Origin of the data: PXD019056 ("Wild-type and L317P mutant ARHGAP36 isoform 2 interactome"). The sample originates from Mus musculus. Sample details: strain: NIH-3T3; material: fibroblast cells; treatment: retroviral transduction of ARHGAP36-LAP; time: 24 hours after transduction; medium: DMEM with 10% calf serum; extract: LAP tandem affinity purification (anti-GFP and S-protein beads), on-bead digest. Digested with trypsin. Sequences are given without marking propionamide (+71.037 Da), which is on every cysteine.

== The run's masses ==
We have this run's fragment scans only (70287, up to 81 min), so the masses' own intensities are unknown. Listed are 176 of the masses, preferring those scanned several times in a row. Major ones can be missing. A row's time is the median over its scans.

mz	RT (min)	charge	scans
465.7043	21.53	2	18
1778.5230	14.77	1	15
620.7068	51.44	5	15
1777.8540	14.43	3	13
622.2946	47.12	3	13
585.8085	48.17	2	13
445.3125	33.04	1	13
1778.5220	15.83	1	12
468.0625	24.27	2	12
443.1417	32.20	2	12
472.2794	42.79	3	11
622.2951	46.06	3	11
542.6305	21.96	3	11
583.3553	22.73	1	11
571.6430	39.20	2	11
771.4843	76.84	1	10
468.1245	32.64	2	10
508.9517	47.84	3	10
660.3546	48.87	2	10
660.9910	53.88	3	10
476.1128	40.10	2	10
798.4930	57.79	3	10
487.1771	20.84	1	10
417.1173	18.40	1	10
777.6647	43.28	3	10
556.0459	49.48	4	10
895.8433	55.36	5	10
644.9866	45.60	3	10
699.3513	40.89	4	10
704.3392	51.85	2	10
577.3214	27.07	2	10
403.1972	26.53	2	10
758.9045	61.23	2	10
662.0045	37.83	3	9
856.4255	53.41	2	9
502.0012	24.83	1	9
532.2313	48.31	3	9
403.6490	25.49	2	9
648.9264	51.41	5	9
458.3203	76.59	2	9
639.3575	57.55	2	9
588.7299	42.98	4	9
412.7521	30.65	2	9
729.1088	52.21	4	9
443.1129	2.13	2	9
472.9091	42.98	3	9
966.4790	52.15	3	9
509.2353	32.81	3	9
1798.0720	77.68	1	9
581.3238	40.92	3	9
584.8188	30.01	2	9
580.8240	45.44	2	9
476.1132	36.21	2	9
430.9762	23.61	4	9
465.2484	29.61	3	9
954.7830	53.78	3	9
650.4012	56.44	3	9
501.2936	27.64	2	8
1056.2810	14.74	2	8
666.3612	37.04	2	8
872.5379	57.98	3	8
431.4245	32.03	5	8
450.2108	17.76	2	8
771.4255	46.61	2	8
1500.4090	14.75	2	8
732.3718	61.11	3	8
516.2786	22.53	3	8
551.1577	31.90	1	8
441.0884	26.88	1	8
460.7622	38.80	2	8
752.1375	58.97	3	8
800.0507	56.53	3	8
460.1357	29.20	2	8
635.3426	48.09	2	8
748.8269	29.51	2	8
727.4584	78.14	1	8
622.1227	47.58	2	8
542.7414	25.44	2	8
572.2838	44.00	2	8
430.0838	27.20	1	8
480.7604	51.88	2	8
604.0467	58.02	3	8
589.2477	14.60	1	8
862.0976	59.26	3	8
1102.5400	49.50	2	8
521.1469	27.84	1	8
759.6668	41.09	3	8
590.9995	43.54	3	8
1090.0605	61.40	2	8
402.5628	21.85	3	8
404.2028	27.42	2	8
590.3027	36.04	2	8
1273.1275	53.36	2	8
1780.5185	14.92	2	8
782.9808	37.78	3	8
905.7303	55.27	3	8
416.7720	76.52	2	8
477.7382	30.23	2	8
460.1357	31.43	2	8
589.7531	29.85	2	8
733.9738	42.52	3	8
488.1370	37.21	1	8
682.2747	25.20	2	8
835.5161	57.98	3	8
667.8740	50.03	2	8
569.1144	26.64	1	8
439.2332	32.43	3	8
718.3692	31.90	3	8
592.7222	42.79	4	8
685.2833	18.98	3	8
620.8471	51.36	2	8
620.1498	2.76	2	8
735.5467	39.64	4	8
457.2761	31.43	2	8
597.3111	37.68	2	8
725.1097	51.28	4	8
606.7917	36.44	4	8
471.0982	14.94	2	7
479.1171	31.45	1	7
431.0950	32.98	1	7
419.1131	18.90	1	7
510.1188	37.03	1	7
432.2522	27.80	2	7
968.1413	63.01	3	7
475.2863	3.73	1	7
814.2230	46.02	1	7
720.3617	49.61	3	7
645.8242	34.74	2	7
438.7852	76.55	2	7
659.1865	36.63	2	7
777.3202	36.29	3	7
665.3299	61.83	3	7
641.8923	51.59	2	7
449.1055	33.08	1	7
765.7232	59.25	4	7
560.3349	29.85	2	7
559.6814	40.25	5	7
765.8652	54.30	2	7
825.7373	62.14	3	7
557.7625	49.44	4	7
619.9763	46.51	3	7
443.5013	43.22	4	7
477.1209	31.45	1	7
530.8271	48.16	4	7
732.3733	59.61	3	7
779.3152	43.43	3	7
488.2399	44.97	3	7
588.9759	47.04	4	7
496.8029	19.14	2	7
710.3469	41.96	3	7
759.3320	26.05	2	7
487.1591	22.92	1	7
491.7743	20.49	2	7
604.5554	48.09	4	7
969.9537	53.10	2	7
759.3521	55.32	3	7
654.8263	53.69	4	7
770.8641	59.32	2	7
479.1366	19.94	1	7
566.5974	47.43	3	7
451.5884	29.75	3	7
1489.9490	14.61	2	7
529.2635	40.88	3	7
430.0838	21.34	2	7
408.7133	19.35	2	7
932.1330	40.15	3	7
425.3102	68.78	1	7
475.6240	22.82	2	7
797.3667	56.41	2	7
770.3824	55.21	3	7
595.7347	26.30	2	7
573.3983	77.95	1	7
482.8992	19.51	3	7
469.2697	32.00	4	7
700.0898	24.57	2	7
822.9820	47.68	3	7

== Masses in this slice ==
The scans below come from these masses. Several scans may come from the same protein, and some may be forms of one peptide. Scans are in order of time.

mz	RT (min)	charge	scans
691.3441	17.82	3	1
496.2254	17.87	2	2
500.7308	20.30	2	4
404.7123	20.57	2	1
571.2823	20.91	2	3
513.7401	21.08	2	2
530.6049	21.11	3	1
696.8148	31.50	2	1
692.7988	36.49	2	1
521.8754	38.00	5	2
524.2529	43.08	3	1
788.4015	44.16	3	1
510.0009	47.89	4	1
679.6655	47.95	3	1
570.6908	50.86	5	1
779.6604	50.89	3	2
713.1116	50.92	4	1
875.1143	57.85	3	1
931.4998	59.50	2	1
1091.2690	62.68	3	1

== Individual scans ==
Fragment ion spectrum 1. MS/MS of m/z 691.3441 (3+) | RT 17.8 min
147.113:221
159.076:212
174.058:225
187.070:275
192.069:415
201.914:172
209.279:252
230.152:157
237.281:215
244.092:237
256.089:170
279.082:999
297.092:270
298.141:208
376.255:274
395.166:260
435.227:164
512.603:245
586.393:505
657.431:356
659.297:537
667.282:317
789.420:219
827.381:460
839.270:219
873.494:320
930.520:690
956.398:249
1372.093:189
Possible peptides:
#1 ASGDKEAPAEGEGSEAPITKK: 0.90
Protein: SH3 and PX domain-containing protein 2A (Sh3pxd2a, O89032)
Peak annotations: 147.113 y1, 159.076 b2, 244.092 int GEG, 298.141 int EAP, 376.255 y3, 586.393 y5, 657.431 y6, 659.297 b7, 827.381 b9, 873.494 y8, 930.520 y9

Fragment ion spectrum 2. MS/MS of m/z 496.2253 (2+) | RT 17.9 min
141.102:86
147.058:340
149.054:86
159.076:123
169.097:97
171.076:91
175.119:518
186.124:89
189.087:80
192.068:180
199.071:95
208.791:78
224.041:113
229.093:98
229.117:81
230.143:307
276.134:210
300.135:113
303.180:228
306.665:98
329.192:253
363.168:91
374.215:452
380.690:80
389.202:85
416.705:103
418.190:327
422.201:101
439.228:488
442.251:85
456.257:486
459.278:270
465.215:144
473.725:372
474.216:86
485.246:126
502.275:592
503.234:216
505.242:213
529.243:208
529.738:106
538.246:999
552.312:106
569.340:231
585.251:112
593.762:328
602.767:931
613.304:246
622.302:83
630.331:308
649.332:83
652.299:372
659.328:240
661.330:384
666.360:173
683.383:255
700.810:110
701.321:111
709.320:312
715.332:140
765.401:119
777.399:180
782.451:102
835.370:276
Possible peptides:
#1 SACGVCPGR: 0.90
Protein: Large ribosomal subunit protein eL34 (Rpl34, Q9D1R9)
Peak annotations: 159.076 b2, 175.119 y1, 329.192 y3, 503.234 y4, 659.328 y6

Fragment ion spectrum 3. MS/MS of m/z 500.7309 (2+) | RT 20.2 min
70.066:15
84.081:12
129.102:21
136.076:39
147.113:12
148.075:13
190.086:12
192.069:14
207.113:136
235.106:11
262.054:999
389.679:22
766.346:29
Possible peptides:
#1 ANCPYYAK: 0.60
Protein: Putative malate dehydrogenase 1B (Mdh1b, Q5F204), if the peptide is right
Peak annotations: 70.066 imm. P, 84.081 imm. K-NH3, 129.102 y1-H2O, 136.076 imm. Y, 147.113 y1

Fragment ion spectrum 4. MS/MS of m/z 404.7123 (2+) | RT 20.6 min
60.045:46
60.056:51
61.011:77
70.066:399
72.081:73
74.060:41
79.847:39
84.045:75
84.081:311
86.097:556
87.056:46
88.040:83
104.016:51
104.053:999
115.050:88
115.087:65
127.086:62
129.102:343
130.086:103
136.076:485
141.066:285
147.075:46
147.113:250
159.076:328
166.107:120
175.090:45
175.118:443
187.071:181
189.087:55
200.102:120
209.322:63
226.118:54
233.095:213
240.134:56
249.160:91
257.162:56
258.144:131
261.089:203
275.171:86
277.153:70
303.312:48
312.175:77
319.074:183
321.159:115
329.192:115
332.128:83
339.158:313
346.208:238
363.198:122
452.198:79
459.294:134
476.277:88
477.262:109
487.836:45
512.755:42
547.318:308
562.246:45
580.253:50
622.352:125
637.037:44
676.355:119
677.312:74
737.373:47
Possible peptides:
#1 ADYLAQK: 0.99
Protein: Target of rapamycin complex 2 subunit MAPKAP1 (Mapkap1, Q8BKH7)
Peak annotations: 84.045 imm. Q-NH3, 84.081 imm. K-NH3, 86.097 imm. L/I, 88.040 imm. D, 129.102 y1-H2O, 130.086 y1-NH3, 136.076 imm. Y, 147.113 y1, 159.076 a2, 187.071 b2, 257.162 y2-H2O, 258.144 y2-NH3, 275.171 y2, 346.208 y3, 459.294 y4, 622.352 y5

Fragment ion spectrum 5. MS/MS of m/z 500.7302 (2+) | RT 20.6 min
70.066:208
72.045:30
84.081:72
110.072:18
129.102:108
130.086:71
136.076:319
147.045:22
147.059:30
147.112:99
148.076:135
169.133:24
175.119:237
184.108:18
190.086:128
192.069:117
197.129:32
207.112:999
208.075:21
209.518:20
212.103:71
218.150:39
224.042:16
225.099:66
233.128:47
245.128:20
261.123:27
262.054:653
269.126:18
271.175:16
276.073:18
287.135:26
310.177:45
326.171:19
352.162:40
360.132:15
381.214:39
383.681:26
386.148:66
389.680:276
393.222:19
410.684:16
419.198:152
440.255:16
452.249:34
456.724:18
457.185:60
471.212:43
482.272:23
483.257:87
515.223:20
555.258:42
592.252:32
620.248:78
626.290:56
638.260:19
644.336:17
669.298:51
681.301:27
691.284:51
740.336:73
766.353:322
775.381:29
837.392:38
Possible peptides:
#1 ANCPYYAK: 0.95
Protein: Putative malate dehydrogenase 1B (Mdh1b, Q5F204)
Peak annotations: 70.066 imm. P, 84.081 imm. K-NH3, 129.102 y1-H2O, 130.086 y1-NH3, 136.076 imm. Y, 147.112 y1, 218.150 y2, 360.132 b3, 381.214 y3, 457.185 b4, 592.252 a5, 620.248 b5

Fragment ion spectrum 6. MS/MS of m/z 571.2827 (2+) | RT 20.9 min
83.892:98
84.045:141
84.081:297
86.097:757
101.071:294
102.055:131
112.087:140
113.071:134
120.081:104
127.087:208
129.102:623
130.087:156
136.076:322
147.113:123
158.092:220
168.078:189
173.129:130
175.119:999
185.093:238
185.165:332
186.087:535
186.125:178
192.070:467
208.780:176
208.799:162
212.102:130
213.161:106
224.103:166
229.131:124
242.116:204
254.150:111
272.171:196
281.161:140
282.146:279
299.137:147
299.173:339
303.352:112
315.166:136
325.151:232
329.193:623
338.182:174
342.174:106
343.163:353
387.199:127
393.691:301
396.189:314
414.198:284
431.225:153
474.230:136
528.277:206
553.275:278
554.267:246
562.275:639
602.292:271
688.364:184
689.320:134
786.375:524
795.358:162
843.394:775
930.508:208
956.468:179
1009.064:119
Possible peptides:
#1 QGLGPSGTDGPR: 0.99
Protein: General transcription factor 3C polypeptide 5 (Gtf3c5, Q8R2T8)
Peak annotations: 84.045 imm. Q-NH3, 86.097 imm. L/I, 101.071 a1, 112.087 imm. R-NH3, 158.092 a2, 168.078 b2-H2O, 175.119 y1, 185.093 int PS, 186.087 b2, 272.171 y2, 281.161 b3-H2O, 282.146 b3-NH3, 299.137 int GPSG, 299.173 b3, 329.193 y3, 338.182 b4-H2O, 343.163 int PSGT, 393.691 y8++, 562.275 parent-H2O++, 602.292 y6, 689.320 y7, 786.375 y8, 795.358 b9-H2O, 843.394 y9

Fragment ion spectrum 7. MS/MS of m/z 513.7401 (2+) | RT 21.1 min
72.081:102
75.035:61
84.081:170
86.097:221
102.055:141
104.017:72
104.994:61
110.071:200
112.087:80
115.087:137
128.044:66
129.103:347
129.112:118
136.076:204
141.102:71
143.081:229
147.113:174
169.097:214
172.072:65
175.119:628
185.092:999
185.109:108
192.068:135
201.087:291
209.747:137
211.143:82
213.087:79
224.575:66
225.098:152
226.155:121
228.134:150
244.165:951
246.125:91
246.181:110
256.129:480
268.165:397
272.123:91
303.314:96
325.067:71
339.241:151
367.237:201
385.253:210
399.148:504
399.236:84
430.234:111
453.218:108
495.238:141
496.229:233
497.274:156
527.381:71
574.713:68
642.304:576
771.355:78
Possible peptides:
#1 [+42.0106]-AAAEPDADPK: 0.99
Protein: General transcription factor 3C polypeptide 5 (Gtf3c5, Q8R2T8)
Peak annotations: 84.081 imm. K-NH3, 102.055 imm. E, 129.103 y1-H2O, 147.113 y1, 185.092 b2, 226.155 y2-H2O, 228.134 a3, 244.165 y2, 256.129 b3, 272.123 int AAE, 399.148 int PDAD, 430.234 y4, 642.304 y6, 771.355 y7

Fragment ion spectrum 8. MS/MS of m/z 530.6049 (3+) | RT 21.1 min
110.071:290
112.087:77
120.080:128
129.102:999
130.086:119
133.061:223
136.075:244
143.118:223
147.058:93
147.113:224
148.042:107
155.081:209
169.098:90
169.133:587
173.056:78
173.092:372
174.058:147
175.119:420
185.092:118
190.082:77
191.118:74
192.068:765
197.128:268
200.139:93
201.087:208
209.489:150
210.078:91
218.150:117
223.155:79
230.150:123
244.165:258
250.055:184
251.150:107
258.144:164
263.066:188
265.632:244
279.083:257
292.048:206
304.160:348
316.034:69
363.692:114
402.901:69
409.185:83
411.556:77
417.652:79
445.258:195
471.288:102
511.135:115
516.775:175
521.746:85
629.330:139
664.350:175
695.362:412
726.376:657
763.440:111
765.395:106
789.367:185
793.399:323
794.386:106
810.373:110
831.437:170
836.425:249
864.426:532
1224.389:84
Possible peptides:
#1 AEGPRPGGAAPVPEER: 0.90
Protein: RAB34, member RAS oncogene family (Rab34, A0A140LIX7)
Peak annotations: 112.087 imm. R-NH3, 173.092 a2, 175.119 y1, 201.087 b2, 265.632 y4++, 304.160 y2, 363.692 y6++, 629.330 y5, 695.362 y14++, 726.376 y6, 765.395 a9, 793.399 b9, 864.426 b10

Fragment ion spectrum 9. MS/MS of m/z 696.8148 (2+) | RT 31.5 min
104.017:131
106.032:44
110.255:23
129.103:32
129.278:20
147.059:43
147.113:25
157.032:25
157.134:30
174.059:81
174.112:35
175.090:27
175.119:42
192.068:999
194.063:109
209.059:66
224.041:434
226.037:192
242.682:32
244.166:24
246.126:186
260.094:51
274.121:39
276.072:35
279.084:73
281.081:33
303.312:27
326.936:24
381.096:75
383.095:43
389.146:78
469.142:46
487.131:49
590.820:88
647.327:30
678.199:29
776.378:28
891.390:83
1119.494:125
Possible peptides:
#1 CVDIDECAQVR: 0.99
Protein: Latent-transforming growth factor beta-binding protein 1 (Ltbp1, Q8CG19)
Peak annotations: 147.059 a1, 175.119 y1, 246.126 a2, 274.121 b2, 389.146 b3, 647.327 y5, 776.378 y6, 891.390 y7, 1119.494 y9

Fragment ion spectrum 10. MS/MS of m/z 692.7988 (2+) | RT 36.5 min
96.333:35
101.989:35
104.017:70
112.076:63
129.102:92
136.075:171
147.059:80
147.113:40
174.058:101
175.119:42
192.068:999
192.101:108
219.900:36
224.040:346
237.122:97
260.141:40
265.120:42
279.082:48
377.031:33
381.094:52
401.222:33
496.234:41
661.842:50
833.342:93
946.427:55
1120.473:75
Possible peptides:
#1 YTCICYEGYK: 0.99
Protein: Latent-transforming growth factor beta-binding protein 1 (Ltbp1, Q8CG19)
Peak annotations: 129.102 y1-H2O, 136.075 imm. Y, 147.113 y1, 237.122 a2, 265.120 b2, 496.234 y4, 833.342 y6, 946.427 y7, 1120.473 y8

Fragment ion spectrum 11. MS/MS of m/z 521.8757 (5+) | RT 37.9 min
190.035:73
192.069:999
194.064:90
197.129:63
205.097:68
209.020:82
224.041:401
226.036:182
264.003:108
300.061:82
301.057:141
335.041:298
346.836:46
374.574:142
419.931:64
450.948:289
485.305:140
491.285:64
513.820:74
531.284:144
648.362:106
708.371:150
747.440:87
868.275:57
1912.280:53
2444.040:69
Possible peptides:
#1 TQTVHSTYSHQQLIPHVYPVAAK: 0.60
Protein: Latent-transforming growth factor beta-binding protein 1 (Ltbp1, Q8CG19), if the peptide is right
Peak annotations: 485.305 y5, 491.285 y9++, 648.362 y6, 747.440 y7

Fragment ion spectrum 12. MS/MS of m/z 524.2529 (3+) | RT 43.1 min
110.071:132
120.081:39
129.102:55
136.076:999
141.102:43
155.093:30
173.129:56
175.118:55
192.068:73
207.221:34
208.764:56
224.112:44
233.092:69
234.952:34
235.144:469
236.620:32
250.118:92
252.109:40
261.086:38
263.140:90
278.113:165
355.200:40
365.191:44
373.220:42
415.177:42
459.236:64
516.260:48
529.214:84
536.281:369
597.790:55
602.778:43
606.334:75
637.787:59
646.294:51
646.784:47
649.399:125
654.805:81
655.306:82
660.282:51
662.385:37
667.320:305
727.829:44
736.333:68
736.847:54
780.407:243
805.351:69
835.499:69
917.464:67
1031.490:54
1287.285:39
Possible peptides:
#1 VYNYNHLMPTRY: 0.99
Protein: Large ribosomal subunit protein eL27 (Rpl27, P61358)
Peak annotations: 110.071 imm. H, 136.076 imm. Y, 224.112 int NH-CO, 235.144 a2, 250.118 int YN-CO, 252.109 int NH, 263.140 b2, 278.113 int YN, 365.191 int NHL, 459.236 y7++, 516.260 y8++, 529.214 int NYNH, 536.281 y4, 597.790 y9++, 646.294 y10-NH3++, 654.805 y10++, 655.306 y10++ isotope, 667.320 y5, 727.829 y11-NH3++, 736.333 y11++, 780.407 y6, 917.464 y7, 1031.490 y8

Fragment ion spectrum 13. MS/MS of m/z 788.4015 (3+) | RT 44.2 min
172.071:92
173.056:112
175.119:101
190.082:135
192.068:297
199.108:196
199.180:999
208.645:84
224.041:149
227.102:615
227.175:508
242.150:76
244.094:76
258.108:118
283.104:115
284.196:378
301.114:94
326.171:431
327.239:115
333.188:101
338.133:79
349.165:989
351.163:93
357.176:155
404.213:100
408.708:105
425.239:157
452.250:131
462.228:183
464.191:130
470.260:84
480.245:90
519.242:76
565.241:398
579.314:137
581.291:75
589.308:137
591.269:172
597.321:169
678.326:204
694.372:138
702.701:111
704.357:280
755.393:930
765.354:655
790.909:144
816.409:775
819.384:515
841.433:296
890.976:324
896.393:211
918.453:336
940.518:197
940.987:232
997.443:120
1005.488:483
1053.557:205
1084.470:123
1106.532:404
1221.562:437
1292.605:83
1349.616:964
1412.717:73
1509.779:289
Possible peptides:
#1 GAEPEVVTAPPEKEIPSLDQEK: 0.90
Protein: Latent-transforming growth factor beta-binding protein 1 (Ltbp1, Q8CG19)
Peak annotations: 258.108 b3, 326.171 int PEV, 357.176 int LDQ, 404.213 y3, 408.708 y7++, 425.239 int PEVV, 452.250 int PPEK, 519.242 y4, 581.291 int PPEKE, 597.321 int PEKEI, 694.372 int PPEKEI, 702.701 y19+++, 755.393 y13++, 790.909 y14++, 816.409 y7, 841.433 y15++, 890.976 y16++, 940.518 y17++, 1053.557 y19++, 1412.717 y12, 1509.779 y13
Probably co-isolated: ILGADTSVDLEETGR (2+, m/z 788.39): 175.119 y1, 227.175 b2, 284.196 b3, 333.188 y3, 462.228 y4, 470.260 b5, 591.269 y5, 704.357 y6, 819.384 y7, 918.453 y8, 1005.488 y9, 1106.532 y10, 1221.562 y11, 1349.616 y13

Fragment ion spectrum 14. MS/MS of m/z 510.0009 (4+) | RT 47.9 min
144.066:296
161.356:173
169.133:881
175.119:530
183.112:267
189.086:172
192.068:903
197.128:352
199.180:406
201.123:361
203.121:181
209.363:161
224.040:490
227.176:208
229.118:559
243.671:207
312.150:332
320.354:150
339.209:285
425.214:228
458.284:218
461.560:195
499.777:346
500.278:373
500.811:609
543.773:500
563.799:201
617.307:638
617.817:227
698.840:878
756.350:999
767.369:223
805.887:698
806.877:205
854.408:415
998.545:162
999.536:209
Possible peptides:
#1 LDTPVDYFYRPETQHR: 0.99
Protein: General transcription factor 3C polypeptide 5 (Gtf3c5, Q8R2T8)
Peak annotations: 169.133 int PV-CO, 175.119 y1, 197.128 int PV, 201.123 a2, 229.118 b2, 312.150 b3-H2O, 543.773 y8++, 617.307 y9++, 698.840 y10++, 756.350 y11++, 767.369 y6, 805.887 y12++, 854.408 y13++

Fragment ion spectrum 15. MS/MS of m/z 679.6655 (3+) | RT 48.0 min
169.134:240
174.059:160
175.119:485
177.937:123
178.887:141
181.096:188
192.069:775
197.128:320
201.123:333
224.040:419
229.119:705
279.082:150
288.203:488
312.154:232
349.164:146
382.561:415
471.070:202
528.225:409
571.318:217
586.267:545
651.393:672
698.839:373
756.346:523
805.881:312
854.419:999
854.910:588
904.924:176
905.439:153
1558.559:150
Same neutral mass as scan 14, at another charge and at about the same time. Shared peaks include scan 14's b2, y1, y10++, y11++, y12++ and y13++.
Possible peptides:
#1 LDTPVDYFYRPETQHR: 0.90
Protein: General transcription factor 3C polypeptide 5 (Gtf3c5, Q8R2T8)
Peak annotations: 169.134 int PV-CO, 175.119 y1, 197.128 int PV, 201.123 a2, 229.119 b2, 312.154 b3-H2O, 698.839 y10++, 756.346 y11++, 805.881 y12++, 854.419 y13++, 854.910 b14-NH3++, 904.924 y14++

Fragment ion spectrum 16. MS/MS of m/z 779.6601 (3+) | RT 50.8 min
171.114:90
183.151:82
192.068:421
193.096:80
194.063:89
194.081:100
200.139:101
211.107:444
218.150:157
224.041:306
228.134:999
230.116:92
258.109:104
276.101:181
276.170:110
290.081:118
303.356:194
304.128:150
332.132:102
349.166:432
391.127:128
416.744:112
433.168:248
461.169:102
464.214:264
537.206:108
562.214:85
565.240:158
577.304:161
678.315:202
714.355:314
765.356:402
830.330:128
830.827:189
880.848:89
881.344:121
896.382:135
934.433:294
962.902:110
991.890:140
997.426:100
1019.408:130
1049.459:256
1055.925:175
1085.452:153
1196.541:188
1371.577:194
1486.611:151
Possible peptides:
#1 VQEGYTCDCFDGYHLDMAK: 0.99
Protein: Latent-transforming growth factor beta-binding protein 1 (Ltbp1, Q8CG19)
Peak annotations: 200.139 a2, 211.107 b2-NH3, 218.150 y2, 228.134 b2, 258.109 int QE, 276.101 int TC, 290.081 int CD, 349.166 y6-NH3++, 391.127 int TCD, 464.214 y4, 577.304 y5, 678.315 b6, 714.355 y6, 830.330 y13++, 830.827 y13++ isotope, 880.848 b14++, 881.344 b14++ isotope, 934.433 y8, 1049.459 y9, 1196.541 y10

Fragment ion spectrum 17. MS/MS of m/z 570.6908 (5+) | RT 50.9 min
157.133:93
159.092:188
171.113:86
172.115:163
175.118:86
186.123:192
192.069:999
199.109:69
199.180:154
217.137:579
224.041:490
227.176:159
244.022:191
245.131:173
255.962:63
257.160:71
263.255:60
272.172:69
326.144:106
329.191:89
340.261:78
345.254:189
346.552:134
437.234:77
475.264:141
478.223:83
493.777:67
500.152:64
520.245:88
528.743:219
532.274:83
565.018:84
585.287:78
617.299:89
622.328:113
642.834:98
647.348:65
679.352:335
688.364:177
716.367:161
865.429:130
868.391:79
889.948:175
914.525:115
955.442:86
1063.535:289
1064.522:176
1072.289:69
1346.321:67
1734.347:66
Possible peptides:
#1 STHPPPLPAKEEPVEALTSSWEHGPR: 0.90
Protein: Latent-transforming growth factor beta-binding protein 1 (Ltbp1, Q8CG19)
Peak annotations: 159.092 imm. W, 175.118 y1, 272.172 y2, 326.144 b3, 329.191 y3, 478.223 y8++, 520.245 b5, 528.743 y9++, 585.287 y10++, 617.299 b6, 642.834 b12++, 868.391 y7, 955.442 y8
Probably co-isolated: MLAGKPPVEGHVPTWGFNSVR (4+, m/z 570.55): 245.131 b2, 475.264 y4, 622.328 y5, 679.352 y6, 865.429 y7, 1063.535 y9

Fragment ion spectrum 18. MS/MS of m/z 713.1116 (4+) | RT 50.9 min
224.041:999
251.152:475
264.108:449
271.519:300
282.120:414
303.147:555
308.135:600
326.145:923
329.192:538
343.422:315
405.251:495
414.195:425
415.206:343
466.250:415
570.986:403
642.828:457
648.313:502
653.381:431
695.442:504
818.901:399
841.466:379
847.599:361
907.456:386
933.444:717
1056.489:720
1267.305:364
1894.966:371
Same neutral mass as scan 17, in a different charge state and at about the same time. Shared peaks include that scan's b3, b12++ and y3.
Possible peptides:
#1 STHPPPLPAKEEPVEALTSSWEHGPR: 0.60
Protein: Latent-transforming growth factor beta-binding protein 1 (Ltbp1, Q8CG19), if the peptide is right
Peak annotations: 308.135 b3-H2O, 326.145 b3, 329.192 y3, 405.251 int PPPL, 466.250 y4, 642.828 b12++, 1056.489 y9, 1894.966 b18

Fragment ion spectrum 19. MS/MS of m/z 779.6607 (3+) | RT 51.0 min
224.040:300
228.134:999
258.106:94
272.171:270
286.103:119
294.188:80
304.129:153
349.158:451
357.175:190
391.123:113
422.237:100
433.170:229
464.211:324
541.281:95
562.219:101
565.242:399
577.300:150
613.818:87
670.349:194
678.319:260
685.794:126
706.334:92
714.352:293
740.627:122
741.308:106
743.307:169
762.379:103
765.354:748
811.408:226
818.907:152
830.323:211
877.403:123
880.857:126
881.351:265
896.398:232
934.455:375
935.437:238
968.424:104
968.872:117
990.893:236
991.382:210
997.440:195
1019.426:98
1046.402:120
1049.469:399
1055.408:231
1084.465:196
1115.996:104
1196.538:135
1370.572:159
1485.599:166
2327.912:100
Same precursor as scan 16 and at about the same time. Shared peaks include scan 16's b6, y4, y5, y6, y8, y9, y10 and y13++.
Possible peptides:
#1 VQEGYTCDCFDGYHLDMAK: 0.99
Protein: Latent-transforming growth factor beta-binding protein 1 (Ltbp1, Q8CG19)
Peak annotations: 228.134 b2, 258.106 int QE, 357.175 b3, 391.123 int TCD, 464.211 y4, 577.300 y5, 678.319 b6, 685.794 y11++, 714.352 y6, 743.307 y12++, 830.323 y13++, 877.403 y7, 880.857 y14++, 881.351 y14++ isotope, 934.455 y8, 990.893 y16++, 1046.402 y17-H2O++, 1049.469 y9, 1055.408 y17++, 1196.538 y10, 1370.572 y11, 1485.599 y12

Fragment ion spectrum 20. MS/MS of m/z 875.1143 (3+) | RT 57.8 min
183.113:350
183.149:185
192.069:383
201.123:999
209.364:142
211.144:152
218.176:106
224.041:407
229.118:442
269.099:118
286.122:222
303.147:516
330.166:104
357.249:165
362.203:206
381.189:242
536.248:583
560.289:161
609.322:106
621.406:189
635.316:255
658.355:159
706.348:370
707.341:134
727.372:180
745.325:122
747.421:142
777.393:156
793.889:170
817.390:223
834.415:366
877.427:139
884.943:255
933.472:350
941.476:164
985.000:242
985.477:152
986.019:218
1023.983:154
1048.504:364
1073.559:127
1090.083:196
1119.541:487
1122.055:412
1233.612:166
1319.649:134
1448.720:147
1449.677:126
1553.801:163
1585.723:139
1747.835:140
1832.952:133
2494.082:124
Possible peptides:
#1 DITDPLSLNTCTDEAHVVLASPLK: 0.90
Protein: 7SK snRNA methylphosphate capping enzyme (Mepce, Q8K3A9)
Peak annotations: 201.123 a2, 229.118 b2, 330.166 b3, 357.249 y3, 777.393 y14++, 884.943 y16++, 941.476 y17++, 985.000 y18++, 1090.083 y20++, 1553.801 y14

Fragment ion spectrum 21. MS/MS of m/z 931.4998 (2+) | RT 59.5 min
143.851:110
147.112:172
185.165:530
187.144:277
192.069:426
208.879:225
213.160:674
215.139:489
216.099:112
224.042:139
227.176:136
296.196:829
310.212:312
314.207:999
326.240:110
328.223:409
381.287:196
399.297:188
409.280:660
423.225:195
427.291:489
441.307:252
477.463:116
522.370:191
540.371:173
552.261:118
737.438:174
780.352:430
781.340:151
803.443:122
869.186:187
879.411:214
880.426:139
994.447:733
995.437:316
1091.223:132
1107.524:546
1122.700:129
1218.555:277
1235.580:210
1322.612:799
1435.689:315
Possible peptides:
#1 VLTLLSQIDVNNEFEK: 0.99
Protein: MKIAA0225 protein (Nup205, Q6ZQG1)
Peak annotations: 147.112 y1, 185.165 a2, 187.144 int LT-CO, 213.160 b2, 215.139 int LT, 216.099 int SQ, 227.176 int LL, 296.196 b3-H2O, 310.212 int LTL-H2O, 314.207 b3, 328.223 int LTL, 399.297 a4, 409.280 b4-H2O, 423.225 y3, 427.291 b4, 441.307 int LTLL, 522.370 b5-H2O, 540.371 b5, 552.261 y4, 737.438 b7-H2O, 780.352 y6, 879.411 y7, 994.447 y8, 1107.524 y9, 1218.555 y10-NH3, 1235.580 y10, 1322.612 y11, 1435.689 y12

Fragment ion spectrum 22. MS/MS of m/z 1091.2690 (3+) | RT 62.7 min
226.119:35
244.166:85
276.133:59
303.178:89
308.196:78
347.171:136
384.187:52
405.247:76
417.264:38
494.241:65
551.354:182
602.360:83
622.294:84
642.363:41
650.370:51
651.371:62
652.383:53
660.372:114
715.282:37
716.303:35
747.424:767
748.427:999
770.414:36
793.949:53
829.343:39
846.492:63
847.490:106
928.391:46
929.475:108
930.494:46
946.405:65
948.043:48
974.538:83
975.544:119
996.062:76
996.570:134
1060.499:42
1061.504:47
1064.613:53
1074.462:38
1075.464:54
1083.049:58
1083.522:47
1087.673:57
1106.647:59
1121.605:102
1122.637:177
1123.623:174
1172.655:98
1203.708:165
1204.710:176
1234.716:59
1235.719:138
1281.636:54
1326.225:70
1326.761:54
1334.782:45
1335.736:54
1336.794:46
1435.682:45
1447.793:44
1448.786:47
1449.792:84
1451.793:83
Possible peptides:
#1 AFQFQPPLPPGTPPPLPQGTPPPLFTPPLPK: 0.90
Protein: Zinc finger CCHC domain-containing protein 8 (Zcchc8, Q9CYA6)
Peak annotations: 244.166 y2, 347.171 b3, 494.241 b4, 551.354 y5, 602.360 y11++, 622.294 b5, 793.949 y15++, 929.475 b8, 996.062 y19++, 996.570 y19++ isotope, 1106.647 y10, 1123.623 y22++, 1203.708 y11, 1204.710 y11 isotope

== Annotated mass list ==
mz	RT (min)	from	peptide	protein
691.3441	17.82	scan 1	ASGDKEAPAEGEGSEAPITKK	Sh3pxd2a
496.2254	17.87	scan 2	SACGVCPGR	Rpl34
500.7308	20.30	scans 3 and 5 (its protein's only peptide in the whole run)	ANCPYYAK	Mdh1b (rests on one peptide)
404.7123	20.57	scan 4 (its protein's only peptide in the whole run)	ADYLAQK	Mapkap1 (rests on one peptide)
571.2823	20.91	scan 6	QGLGPSGTDGPR	Gtf3c5
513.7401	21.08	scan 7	[+42.0106]-AAAEPDADPK	Gtf3c5
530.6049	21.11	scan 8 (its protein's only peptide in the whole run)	AEGPRPGGAAPVPEER	Rab34 (rests on one peptide)
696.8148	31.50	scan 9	CVDIDECAQVR	Ltbp1
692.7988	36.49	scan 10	YTCICYEGYK	Ltbp1
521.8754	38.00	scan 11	TQTVHSTYSHQQLIPHVYPVAAK (uncertain)	Ltbp1, if the peptide is right
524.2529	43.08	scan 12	VYNYNHLMPTRY	Rpl27
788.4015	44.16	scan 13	GAEPEVVTAPPEKEIPSLDQEK	Ltbp1
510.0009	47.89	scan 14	LDTPVDYFYRPETQHR	Gtf3c5
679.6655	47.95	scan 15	LDTPVDYFYRPETQHR	Gtf3c5
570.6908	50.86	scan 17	STHPPPLPAKEEPVEALTSSWEHGPR	Ltbp1
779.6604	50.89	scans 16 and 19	VQEGYTCDCFDGYHLDMAK	Ltbp1
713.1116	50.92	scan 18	STHPPPLPAKEEPVEALTSSWEHGPR (uncertain)	Ltbp1, if the peptide is right
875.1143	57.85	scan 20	DITDPLSLNTCTDEAHVVLASPLK	Mepce
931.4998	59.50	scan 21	VLTLLSQIDVNNEFEK	Nup205
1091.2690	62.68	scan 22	AFQFQPPLPPGTPPPLPQGTPPPLFTPPLPK	Zcchc8

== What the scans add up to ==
- Scans 6, 7, 14 and 15: 3 peptides of General transcription factor 3C polypeptide 5 (Gtf3c5, Q8R2T8). These scans cover residues 2-11, 176-191 and 368-379 of its 520 residues.
- Scans 9, 10, 13, 16, 17 and 19: 5 peptides of Latent-transforming growth factor beta-binding protein 1 (Ltbp1, Q8CG19). These scans cover residues 760-807, 888-897, 905-915 and 1630-1648 of its 1712 residues. Scans 11 and 18 may belong here too.